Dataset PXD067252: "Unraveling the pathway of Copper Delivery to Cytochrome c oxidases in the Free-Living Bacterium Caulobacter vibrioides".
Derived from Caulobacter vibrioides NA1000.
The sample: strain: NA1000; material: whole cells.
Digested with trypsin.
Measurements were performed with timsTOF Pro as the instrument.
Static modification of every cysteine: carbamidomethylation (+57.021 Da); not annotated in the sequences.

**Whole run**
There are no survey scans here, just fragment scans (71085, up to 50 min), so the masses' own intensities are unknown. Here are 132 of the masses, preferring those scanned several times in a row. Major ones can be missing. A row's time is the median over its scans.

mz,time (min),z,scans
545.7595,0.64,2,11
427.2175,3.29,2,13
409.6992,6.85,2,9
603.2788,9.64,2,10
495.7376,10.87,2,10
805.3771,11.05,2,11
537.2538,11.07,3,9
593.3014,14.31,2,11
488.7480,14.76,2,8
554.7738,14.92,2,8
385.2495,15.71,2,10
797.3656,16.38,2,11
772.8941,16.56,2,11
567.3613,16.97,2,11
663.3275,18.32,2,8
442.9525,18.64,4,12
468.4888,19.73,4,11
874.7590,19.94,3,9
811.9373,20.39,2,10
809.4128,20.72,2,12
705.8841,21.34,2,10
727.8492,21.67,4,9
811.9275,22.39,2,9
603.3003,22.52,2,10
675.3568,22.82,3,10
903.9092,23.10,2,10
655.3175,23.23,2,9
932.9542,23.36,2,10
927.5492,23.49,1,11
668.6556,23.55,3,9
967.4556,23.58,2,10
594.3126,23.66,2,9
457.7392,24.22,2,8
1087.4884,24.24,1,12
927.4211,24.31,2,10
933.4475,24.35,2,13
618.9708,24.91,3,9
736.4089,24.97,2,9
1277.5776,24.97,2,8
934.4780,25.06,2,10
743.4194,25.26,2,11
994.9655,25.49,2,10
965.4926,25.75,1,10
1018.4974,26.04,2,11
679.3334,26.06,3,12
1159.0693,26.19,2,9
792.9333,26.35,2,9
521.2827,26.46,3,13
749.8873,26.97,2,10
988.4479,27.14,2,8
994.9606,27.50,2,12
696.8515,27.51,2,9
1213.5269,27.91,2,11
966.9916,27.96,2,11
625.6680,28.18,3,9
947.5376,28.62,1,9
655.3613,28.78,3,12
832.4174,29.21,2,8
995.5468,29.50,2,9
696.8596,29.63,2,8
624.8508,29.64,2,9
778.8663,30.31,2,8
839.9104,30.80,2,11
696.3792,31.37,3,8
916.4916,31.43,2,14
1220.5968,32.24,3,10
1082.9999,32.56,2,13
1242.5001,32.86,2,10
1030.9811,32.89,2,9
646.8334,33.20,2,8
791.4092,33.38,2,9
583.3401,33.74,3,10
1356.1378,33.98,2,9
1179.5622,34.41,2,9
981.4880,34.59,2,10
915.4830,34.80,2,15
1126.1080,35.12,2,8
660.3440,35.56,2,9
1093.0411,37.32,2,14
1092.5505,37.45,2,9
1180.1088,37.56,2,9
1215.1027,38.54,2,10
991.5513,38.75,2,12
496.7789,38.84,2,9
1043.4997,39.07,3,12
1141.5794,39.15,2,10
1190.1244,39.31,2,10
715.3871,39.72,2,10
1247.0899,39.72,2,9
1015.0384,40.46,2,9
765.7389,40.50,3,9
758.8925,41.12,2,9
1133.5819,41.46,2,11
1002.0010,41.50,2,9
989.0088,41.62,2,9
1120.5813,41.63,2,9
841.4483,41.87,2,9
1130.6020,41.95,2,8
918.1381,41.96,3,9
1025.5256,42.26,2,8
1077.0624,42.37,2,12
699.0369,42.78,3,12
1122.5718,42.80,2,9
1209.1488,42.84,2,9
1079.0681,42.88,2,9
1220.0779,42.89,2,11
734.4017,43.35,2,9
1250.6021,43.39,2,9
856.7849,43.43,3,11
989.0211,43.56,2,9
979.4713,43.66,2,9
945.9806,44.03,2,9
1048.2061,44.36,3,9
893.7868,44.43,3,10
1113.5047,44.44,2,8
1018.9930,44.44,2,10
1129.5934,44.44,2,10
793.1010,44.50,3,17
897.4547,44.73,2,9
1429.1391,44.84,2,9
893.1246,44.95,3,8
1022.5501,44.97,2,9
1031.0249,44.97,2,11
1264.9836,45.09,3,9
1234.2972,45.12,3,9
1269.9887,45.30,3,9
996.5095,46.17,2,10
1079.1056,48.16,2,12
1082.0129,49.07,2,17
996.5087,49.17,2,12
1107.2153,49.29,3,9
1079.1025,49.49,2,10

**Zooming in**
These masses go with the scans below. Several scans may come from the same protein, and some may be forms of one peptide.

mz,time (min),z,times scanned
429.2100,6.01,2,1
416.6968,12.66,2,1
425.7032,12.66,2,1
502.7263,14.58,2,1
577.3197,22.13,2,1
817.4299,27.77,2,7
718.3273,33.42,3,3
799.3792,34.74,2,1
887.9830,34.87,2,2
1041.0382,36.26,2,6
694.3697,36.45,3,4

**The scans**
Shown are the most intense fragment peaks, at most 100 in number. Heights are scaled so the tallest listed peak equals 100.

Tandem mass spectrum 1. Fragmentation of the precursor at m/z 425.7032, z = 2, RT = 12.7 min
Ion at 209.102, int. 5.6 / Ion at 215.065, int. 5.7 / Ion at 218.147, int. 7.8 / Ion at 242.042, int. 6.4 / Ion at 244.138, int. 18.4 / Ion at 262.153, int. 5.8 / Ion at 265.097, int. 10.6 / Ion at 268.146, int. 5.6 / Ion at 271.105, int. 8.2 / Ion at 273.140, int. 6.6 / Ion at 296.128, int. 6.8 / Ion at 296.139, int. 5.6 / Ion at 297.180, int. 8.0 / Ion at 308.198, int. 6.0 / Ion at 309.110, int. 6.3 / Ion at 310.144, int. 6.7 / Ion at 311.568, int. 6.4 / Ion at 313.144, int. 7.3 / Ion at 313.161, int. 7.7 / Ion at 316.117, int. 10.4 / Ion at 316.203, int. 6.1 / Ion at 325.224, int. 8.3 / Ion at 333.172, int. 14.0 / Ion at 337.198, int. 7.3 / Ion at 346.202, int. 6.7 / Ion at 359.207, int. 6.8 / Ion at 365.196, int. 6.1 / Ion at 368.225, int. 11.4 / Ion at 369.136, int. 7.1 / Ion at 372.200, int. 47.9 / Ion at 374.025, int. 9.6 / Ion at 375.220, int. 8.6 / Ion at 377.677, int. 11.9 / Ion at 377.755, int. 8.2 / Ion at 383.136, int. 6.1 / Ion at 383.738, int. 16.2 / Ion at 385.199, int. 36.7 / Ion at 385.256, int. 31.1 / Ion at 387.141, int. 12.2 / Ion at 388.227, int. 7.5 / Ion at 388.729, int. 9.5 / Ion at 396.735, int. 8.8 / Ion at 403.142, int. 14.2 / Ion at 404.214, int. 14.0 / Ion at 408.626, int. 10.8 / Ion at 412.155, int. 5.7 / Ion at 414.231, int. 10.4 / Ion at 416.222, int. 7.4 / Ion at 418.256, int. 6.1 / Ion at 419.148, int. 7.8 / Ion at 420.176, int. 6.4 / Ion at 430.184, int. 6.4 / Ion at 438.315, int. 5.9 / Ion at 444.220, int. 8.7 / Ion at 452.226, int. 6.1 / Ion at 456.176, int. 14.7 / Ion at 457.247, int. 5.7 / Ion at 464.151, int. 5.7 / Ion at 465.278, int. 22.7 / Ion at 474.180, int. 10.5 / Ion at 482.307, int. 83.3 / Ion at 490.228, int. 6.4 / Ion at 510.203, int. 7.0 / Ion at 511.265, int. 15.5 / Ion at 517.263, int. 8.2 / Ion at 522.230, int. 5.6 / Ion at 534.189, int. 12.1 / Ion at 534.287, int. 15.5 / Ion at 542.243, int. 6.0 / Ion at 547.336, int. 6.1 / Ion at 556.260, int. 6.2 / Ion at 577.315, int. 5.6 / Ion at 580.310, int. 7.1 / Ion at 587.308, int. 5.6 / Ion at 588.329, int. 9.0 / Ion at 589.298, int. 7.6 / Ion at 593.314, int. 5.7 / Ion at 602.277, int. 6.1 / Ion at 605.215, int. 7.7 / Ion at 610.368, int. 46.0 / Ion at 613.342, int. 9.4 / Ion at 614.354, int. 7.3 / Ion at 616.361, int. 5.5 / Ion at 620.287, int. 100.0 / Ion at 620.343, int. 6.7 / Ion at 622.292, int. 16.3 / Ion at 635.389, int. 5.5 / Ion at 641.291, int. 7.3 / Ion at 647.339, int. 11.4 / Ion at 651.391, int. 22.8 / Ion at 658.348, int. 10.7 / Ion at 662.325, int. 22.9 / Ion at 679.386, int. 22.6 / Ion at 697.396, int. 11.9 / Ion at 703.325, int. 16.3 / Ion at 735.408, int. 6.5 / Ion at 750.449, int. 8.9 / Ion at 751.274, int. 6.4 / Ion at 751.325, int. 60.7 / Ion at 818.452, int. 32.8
Identified fragments:
  620.287 y6
  751.325 y7
  333.172 y3
  404.214 y4
  218.147 y2
  602.277 y6-H2O
Sequence: VMSEADAK (near certain)
Source protein: Large ribosomal subunit protein bL35 (rpmI, B8H309)

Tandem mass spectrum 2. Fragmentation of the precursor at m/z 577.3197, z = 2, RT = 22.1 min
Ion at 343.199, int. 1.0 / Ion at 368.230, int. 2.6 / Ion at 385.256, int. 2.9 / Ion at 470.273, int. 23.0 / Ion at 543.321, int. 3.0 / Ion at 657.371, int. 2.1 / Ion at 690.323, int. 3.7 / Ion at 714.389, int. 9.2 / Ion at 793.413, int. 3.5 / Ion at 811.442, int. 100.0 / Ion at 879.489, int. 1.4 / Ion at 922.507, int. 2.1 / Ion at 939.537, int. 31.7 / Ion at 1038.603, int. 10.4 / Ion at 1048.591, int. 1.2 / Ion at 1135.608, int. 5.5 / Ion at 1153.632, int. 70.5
Identified fragments: no ion series assigned
Sequence: no peptide assigned

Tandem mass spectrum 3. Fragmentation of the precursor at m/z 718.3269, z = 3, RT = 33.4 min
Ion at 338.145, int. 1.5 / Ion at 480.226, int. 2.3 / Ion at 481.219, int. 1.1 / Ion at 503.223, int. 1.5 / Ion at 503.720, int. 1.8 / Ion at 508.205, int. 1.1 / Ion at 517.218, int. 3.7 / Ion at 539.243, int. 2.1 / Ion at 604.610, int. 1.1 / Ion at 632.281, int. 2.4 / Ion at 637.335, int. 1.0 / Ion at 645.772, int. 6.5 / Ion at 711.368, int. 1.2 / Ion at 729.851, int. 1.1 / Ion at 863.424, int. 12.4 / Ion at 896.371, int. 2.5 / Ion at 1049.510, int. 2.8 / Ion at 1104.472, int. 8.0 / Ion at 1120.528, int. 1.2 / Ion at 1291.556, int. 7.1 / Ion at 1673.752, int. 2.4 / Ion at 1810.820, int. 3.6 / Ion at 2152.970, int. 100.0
Identified fragments:
  2152.970 precursor
  863.424 y7
  1104.472 b11
  645.772 b12²⁺
  517.218 b10²⁺
  1810.820 y15
  1049.510 y8
  896.371 b9
  1673.752 y14
  480.226 b5
  338.145 int. AEH
  1120.528 y9
  508.205 b10-H2O²⁺
  637.335 y5
Sequence: GGDIHSEAEHAWPESFVER (very likely)
Source protein: Carboxypeptidase G2 (CCNA_01677, A0A0H3C8N3)

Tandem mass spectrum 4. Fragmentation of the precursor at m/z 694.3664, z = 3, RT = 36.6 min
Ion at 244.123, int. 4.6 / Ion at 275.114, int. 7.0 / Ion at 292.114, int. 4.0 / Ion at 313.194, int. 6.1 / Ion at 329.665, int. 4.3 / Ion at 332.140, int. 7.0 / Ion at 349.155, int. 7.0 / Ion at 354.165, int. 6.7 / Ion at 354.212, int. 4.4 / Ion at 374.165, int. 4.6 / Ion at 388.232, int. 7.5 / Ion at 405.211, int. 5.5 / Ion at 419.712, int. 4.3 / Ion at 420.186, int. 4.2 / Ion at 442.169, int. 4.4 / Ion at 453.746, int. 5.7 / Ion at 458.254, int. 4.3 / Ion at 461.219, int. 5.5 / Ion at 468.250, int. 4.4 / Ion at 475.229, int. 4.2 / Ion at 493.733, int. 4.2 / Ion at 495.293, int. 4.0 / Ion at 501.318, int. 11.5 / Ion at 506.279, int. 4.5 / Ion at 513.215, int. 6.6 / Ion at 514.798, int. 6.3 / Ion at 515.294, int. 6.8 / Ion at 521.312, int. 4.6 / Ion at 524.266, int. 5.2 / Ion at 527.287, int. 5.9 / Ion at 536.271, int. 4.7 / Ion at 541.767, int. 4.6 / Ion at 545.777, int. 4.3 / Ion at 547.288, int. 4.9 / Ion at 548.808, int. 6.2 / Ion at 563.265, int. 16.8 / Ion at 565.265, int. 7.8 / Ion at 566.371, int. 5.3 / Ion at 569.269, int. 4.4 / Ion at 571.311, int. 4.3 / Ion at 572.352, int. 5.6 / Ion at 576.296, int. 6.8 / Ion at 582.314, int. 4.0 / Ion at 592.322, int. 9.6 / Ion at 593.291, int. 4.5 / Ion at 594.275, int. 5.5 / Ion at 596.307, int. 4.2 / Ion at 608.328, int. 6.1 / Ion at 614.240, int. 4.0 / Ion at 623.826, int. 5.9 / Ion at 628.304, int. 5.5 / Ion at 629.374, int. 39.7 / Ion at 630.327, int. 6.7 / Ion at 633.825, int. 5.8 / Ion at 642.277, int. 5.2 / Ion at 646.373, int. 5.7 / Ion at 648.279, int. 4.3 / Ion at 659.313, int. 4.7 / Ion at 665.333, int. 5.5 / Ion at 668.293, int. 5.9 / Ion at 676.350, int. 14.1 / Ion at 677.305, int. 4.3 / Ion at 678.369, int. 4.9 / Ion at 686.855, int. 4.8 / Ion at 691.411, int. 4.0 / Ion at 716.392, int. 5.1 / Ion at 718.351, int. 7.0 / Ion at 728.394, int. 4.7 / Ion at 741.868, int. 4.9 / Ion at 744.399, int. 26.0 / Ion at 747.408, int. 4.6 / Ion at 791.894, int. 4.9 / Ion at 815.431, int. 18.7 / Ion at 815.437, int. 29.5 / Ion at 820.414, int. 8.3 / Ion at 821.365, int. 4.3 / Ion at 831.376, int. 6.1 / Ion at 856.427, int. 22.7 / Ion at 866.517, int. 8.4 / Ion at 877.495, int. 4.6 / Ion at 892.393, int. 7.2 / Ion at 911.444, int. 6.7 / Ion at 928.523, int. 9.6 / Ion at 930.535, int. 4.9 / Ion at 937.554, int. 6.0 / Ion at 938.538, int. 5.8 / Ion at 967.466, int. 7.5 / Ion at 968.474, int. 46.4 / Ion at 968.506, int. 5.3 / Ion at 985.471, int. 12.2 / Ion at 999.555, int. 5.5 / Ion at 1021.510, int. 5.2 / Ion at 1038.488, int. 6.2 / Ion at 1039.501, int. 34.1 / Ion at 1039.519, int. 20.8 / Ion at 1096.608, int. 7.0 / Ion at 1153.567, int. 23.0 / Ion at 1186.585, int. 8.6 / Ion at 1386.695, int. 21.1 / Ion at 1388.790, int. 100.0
Identified fragments:
  629.374 y7
  815.437 y9
  744.399 y8
  1153.567 b11
  856.427 b8
  676.350 b7-NH3
  985.471 b9
  501.318 y5
  592.322 b6
  928.523 y10
  388.232 y4
  967.466 b9-H2O
  718.351 b14-NH3²⁺
  1096.608 y12
  548.808 y12²⁺
  633.825 b12²⁺
  572.352 y6
  461.219 b5-H2O
  999.555 y11
  968.506 y20-NH3²⁺
  541.767 b10²⁺
  419.712 b8-H2O²⁺
Sequence: QGHVGLTYEPALADGALAAAR (near certain)
Source protein: Carboxypeptidase G2 (CCNA_01677, A0A0H3C8N3)

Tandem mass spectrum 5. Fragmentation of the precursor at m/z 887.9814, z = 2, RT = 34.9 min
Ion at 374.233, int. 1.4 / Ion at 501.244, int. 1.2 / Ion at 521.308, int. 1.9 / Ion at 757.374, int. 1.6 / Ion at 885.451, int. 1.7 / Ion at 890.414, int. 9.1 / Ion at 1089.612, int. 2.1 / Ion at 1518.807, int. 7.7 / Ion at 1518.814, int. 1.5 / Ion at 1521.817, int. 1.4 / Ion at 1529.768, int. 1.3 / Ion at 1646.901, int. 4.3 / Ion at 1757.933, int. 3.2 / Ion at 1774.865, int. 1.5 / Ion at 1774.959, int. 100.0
Identified fragments:
  1774.959 precursor
  1518.807 y14
  1646.901 y15
  1089.612 y10
  521.308 y5
  885.451 b9
  374.233 y4
  1529.768 b15
Sequence: GAKPFNAAQQQLFGAVK (very likely)
Source protein: Carboxypeptidase G2 (CCNA_01677, A0A0H3C8N3)

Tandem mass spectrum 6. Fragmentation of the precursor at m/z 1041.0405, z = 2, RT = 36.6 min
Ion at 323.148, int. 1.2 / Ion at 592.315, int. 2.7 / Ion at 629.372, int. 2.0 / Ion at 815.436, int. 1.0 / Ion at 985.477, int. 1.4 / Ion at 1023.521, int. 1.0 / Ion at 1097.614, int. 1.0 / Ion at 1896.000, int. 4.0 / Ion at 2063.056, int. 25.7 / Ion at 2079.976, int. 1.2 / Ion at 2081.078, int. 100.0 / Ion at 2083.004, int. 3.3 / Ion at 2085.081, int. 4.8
The same neutral mass as scan 4, at another charge and at about the same time. The peaks in common include that scan's b6, b9, y7 and y9.
Identified fragments:
  2081.078 precursor
  1896.000 y19
  592.315 b6
  629.372 y7
  985.477 b9
  323.148 b3
  815.436 y9
Sequence: QGHVGLTYEPALADGALAAAR (very likely)
Source protein: Carboxypeptidase G2 (CCNA_01677, A0A0H3C8N3)

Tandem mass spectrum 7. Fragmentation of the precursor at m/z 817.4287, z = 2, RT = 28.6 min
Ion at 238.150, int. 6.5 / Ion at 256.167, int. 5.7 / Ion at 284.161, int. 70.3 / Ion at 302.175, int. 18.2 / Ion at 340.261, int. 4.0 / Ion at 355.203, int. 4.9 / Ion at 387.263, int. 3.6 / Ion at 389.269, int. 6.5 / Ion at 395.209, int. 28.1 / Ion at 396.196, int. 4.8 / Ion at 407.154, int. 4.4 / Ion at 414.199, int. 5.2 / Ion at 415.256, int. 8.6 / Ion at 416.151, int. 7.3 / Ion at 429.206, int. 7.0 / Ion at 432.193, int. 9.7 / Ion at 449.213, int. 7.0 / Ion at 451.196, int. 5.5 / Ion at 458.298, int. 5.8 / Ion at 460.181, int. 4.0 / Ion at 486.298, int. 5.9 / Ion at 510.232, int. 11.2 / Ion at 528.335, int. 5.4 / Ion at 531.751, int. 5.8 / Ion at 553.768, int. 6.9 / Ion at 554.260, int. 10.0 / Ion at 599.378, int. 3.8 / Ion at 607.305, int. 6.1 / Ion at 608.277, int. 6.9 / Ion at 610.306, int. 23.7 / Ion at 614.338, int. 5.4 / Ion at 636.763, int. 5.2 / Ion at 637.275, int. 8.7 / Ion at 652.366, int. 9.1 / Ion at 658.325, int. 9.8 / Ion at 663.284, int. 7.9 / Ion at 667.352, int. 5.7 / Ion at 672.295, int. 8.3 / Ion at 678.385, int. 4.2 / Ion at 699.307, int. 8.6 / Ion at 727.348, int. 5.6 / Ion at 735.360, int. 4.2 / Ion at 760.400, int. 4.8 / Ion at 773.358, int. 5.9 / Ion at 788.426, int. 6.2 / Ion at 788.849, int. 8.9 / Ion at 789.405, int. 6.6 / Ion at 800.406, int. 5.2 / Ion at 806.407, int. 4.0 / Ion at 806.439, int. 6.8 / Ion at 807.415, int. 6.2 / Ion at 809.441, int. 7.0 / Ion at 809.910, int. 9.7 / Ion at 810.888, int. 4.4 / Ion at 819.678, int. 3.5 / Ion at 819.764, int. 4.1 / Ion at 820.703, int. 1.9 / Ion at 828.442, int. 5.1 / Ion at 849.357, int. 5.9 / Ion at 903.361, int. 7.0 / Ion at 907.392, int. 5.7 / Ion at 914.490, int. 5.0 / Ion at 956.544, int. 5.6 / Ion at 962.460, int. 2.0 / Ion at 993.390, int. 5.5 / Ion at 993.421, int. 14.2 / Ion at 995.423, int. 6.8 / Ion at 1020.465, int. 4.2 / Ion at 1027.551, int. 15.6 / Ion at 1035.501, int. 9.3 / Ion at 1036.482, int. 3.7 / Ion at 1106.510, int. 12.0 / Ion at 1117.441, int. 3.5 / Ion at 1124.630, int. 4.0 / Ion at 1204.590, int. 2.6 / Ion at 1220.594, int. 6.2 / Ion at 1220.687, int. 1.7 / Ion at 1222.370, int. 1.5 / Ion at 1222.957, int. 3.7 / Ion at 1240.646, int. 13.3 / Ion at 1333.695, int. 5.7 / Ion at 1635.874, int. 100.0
Identified fragments: no ion series assigned
Sequence: none found

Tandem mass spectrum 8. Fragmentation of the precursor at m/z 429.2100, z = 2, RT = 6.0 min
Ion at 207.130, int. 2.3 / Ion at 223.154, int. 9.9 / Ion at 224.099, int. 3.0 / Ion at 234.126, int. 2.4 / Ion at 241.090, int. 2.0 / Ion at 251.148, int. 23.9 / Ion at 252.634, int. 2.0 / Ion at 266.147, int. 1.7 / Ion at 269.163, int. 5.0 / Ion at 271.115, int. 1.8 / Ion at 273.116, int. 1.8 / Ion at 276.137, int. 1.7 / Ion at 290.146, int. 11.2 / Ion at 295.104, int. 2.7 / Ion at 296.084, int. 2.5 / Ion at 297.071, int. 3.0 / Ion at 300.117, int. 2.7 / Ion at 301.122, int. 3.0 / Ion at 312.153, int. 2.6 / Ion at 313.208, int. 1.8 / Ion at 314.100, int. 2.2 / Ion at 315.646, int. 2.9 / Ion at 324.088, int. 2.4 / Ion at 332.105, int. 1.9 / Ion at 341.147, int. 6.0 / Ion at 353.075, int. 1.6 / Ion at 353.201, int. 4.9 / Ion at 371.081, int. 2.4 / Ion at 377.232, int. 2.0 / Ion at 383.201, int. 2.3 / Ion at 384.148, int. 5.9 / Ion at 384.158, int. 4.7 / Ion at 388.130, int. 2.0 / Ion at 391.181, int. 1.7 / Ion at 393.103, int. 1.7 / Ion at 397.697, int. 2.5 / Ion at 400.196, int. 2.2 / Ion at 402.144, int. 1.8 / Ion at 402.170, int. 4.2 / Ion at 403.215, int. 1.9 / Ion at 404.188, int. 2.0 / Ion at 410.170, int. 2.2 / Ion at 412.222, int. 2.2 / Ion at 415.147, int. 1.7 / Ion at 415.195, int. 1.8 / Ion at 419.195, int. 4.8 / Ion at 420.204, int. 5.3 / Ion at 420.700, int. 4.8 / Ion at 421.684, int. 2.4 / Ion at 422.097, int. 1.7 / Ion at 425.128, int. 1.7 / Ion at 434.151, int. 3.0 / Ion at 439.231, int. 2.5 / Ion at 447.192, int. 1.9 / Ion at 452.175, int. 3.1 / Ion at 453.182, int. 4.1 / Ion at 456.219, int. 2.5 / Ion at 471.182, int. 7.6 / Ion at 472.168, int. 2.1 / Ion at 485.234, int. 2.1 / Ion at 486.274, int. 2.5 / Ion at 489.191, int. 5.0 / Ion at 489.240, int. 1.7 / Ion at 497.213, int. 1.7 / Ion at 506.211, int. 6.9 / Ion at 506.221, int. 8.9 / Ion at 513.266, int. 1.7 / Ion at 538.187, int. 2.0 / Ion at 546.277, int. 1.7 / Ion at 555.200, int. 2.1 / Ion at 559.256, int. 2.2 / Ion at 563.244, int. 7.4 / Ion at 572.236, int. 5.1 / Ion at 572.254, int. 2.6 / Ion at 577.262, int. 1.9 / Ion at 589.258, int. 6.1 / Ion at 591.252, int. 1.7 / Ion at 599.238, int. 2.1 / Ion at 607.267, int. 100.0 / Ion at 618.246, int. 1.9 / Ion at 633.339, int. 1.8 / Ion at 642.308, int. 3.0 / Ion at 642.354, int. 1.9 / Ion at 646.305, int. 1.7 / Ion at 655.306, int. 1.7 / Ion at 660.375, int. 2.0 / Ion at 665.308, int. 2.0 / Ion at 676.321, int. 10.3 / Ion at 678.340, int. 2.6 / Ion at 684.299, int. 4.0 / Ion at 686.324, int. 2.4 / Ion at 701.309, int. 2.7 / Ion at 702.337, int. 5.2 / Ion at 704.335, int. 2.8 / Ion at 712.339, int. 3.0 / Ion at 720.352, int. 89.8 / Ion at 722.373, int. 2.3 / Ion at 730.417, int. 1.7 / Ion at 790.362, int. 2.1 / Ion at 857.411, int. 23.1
Identified fragments:
  607.267 y5
  720.352 y6
  251.148 b2
  857.411 precursor
  290.146 y2
  223.154 a2
  506.221 y4
  589.258 y5-H2O
  420.204 precursor-H2O²⁺
  702.337 y6-H2O
  489.191 y4-NH3
  420.700 precursor-NH3²⁺
  439.231 b4
  273.116 y2-NH3
Sequence: HLTSEDR (near certain)
Source protein: Carboxypeptidase G2 (CCNA_01677, A0A0H3C8N3)

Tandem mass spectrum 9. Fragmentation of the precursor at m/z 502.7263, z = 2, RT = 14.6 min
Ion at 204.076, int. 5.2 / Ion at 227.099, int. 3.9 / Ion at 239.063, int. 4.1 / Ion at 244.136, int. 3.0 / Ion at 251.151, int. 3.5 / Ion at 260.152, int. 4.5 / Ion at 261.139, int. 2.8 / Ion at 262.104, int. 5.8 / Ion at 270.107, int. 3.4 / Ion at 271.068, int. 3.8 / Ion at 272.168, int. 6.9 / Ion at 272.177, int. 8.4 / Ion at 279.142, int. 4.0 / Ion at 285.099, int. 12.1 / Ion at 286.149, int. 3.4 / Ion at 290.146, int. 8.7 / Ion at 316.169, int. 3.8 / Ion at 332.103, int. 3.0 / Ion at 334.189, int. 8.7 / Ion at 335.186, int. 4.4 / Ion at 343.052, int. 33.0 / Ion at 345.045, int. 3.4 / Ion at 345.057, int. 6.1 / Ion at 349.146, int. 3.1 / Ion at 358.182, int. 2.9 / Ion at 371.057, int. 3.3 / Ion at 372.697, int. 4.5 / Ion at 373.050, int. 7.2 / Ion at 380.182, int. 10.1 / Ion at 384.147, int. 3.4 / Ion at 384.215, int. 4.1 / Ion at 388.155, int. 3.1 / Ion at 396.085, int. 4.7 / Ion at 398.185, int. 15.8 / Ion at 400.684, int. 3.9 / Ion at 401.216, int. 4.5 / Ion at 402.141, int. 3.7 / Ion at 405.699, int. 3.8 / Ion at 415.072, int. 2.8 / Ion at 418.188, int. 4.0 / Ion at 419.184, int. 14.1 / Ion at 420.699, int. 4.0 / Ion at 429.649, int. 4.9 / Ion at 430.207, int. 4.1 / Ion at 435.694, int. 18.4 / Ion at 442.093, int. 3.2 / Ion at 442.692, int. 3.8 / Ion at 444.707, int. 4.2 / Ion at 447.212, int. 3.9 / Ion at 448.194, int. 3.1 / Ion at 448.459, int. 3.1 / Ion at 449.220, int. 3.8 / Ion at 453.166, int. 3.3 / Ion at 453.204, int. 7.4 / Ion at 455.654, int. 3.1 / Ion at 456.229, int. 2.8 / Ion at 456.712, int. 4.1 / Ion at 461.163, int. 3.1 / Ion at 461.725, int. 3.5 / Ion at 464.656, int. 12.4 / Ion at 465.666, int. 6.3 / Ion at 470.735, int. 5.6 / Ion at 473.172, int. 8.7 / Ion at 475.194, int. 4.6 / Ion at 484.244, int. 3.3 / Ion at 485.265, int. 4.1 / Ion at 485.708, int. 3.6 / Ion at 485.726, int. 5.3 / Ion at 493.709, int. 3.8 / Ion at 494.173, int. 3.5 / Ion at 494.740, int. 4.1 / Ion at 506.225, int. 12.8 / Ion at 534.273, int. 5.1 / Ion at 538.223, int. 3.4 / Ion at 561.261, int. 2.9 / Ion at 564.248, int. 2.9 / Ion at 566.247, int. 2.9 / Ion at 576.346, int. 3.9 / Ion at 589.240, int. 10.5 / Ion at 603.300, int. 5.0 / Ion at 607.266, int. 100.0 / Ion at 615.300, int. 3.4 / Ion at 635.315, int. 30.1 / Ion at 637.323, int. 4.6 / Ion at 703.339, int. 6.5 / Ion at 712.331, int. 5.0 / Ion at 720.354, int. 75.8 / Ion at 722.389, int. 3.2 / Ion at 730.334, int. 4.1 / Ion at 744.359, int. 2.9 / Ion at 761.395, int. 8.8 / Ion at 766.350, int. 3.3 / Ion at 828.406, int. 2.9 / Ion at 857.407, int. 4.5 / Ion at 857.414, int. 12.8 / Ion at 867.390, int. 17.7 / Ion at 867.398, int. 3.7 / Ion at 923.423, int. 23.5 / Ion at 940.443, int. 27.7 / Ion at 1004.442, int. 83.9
Relative to scan 8, the neutral mass is about 147.03 Da heavier. Shared peaks include that scan's y2, y4, y5 and y6. Shifted by that mass: scan 8's b2 to 398.185 (b3 here).
Identified fragments:
  607.266 y5
  1004.442 precursor
  720.354 y6
  398.185 b3
  419.184 y3
  506.225 y4
  857.414 y7
  285.099 b2
  380.182 b3-H2O
  290.146 y2
  334.189 b3-CH4SO
  703.339 y6-NH3
  420.699 y7-NH3²⁺
  349.146 b6-H2O²⁺
Sequence: M(ox)HLTSEDR (near certain)
Source protein: Carboxypeptidase G2 (CCNA_01677, A0A0H3C8N3)

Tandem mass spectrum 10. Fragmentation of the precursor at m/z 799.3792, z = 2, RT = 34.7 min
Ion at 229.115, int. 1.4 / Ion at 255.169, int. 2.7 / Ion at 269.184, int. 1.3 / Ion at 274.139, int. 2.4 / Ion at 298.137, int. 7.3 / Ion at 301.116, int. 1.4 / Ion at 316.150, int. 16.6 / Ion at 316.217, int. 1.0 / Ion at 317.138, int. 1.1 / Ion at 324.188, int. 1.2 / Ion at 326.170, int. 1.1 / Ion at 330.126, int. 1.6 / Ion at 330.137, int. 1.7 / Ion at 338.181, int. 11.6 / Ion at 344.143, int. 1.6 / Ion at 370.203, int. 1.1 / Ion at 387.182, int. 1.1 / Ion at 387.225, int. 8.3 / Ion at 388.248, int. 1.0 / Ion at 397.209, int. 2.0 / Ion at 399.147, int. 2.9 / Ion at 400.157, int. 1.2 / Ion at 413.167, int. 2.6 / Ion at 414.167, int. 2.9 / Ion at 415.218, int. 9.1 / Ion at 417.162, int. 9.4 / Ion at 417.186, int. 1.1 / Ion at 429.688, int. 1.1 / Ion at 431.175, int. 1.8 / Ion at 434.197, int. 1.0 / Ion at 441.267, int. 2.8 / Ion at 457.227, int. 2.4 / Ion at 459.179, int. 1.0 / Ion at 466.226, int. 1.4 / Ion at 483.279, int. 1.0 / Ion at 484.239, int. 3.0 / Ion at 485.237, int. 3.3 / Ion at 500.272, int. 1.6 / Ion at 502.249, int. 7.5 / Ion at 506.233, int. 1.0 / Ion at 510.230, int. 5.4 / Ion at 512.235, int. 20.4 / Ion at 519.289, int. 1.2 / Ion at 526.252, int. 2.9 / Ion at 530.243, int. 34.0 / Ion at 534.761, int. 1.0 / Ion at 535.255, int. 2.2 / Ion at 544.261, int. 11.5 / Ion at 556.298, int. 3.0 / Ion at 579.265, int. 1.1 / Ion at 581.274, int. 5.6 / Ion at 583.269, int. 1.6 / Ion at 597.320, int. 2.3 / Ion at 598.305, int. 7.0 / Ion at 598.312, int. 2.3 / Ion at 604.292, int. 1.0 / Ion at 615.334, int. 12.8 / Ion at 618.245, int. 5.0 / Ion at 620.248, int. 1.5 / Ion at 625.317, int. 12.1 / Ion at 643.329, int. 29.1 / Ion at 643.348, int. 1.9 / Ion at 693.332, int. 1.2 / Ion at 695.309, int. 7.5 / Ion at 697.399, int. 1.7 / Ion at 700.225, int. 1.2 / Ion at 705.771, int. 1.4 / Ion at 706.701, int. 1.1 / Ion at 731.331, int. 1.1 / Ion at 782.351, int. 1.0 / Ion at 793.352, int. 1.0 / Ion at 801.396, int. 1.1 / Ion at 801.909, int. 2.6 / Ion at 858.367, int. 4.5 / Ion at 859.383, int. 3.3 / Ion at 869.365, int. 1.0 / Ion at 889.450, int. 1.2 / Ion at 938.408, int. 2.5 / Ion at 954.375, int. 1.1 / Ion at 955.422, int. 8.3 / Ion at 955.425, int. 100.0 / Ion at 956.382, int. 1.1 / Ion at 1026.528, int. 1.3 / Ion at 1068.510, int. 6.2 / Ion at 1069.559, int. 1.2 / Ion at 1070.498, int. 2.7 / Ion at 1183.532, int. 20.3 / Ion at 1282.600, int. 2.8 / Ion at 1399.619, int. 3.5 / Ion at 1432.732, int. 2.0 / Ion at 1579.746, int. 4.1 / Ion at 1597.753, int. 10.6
Identified fragments:
  955.425 y8
  530.243 b5
  643.329 b6
  512.235 b5-H2O
  1183.532 y10
  316.150 b3
  615.334 a6
  625.317 b6-H2O
  338.181 y2
  1597.753 precursor
  417.162 int. SDVD
  415.218 b4
  387.225 a4
  695.309 y6
  502.249 a5
  298.137 b3-H2O
  1068.510 y9
  581.274 y5
  510.230 y4
  858.367 y7
  526.252 y9-NH3²⁺
  1282.600 y11
  1070.498 b10-H2O
  938.408 y8-NH3
  397.209 b4-H2O
  583.269 y10-H2O²⁺
  330.126 int. DVD
  326.170 int. DLP
  429.688 y7²⁺
  534.761 y9²⁺
Sequence: LSDVDLPYNAGDYR (near certain)
Source protein: Polyprenyl-phosphate beta-D-glucosyltransferase (CCNA_02983, A0A0H3CC09)

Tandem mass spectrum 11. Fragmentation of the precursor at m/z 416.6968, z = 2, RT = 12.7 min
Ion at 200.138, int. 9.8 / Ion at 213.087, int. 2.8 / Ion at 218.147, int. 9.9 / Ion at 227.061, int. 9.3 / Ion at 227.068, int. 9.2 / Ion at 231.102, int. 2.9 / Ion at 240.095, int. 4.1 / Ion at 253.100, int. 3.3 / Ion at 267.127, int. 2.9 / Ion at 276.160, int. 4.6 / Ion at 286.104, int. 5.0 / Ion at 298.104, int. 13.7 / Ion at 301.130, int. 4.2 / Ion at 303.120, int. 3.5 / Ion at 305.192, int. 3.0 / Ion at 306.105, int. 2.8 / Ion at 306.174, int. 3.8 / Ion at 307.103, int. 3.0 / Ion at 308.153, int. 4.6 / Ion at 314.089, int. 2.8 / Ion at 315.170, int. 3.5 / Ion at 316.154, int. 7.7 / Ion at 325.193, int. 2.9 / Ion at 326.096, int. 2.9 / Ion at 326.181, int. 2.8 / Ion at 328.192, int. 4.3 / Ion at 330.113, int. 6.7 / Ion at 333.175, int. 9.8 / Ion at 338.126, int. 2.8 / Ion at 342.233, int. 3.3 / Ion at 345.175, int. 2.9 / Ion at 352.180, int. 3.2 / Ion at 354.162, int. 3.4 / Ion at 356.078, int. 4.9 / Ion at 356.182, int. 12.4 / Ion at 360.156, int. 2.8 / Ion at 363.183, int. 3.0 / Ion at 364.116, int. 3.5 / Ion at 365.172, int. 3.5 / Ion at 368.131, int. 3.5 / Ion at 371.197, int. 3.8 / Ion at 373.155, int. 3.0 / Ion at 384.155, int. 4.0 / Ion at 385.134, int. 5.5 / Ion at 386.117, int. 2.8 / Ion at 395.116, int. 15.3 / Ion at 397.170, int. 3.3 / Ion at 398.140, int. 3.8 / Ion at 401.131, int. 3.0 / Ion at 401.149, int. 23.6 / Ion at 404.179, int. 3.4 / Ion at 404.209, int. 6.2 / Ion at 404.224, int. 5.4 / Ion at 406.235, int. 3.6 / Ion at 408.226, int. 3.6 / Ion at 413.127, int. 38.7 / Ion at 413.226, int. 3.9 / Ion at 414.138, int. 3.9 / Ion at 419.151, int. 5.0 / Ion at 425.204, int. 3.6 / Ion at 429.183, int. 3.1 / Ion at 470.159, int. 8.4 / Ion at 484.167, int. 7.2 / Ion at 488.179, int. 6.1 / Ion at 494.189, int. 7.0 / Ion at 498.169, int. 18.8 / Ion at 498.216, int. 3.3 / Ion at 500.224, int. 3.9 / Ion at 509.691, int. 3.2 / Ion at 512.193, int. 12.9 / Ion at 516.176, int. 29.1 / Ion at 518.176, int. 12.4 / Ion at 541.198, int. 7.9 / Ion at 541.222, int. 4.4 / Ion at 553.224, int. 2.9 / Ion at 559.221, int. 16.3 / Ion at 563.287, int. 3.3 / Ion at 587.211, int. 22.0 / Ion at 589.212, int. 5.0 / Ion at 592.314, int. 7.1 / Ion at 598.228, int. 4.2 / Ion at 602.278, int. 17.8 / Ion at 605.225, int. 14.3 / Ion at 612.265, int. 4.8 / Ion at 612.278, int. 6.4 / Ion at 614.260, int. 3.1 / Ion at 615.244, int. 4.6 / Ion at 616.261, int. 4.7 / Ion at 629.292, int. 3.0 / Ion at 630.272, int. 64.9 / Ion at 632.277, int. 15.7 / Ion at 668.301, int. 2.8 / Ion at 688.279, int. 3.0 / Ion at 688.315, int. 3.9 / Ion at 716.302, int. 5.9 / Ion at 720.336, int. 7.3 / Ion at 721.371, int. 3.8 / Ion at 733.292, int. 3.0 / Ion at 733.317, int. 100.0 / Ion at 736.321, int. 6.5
Identified fragments:
  733.317 y7
  401.149 int. MS(-h2o)EA
  602.278 y6
  218.147 y2
  333.175 y3
  200.138 y2-H2O
  316.154 y3-NH3
  330.113 int. MS(-h2o)E
  404.209 y4
  716.302 y7-NH3
  385.134 int. S(-h2o)EAD
  615.244 b6
  500.224 b5
  315.170 y3-H2O
  429.183 b4
  267.127 y5²⁺
Sequence: VMS(-h2o)EADAK (toss-up) or VMSE(-h2o)ADAK (toss-up)
Source protein: Large ribosomal subunit protein bL35 (rpmI, B8H309)

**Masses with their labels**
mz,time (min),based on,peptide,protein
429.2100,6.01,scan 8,HLTSEDR,Carboxypeptidase G2 (A0A0H3C8N3)
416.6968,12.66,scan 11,VMS(-h2o)EADAK (site uncertain),rpmI
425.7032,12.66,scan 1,VMSEADAK,rpmI
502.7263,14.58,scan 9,M(ox)HLTSEDR,Carboxypeptidase G2 (A0A0H3C8N3)
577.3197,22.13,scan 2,unlabelled,-
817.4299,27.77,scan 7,unlabelled,-
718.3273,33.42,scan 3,GGDIHSEAEHAWPESFVER,Carboxypeptidase G2 (A0A0H3C8N3)
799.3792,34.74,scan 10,LSDVDLPYNAGDYR,Polyprenyl-phosphate beta-D-glucosyltransferase (A0A0H3CC09)
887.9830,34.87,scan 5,GAKPFNAAQQQLFGAVK,Carboxypeptidase G2 (A0A0H3C8N3)
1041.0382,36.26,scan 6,QGHVGLTYEPALADGALAAAR,Carboxypeptidase G2 (A0A0H3C8N3)
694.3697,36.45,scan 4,QGHVGLTYEPALADGALAAAR,Carboxypeptidase G2 (A0A0H3C8N3)

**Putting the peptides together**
- Scans 3, 4, 5, 6, 8 and 9: 5 peptides of Carboxypeptidase G2 (CCNA_01677, A0A0H3C8N3). These scans cover residues 1-8, 182-202, 313-329 and 368-386 of its 414 residues.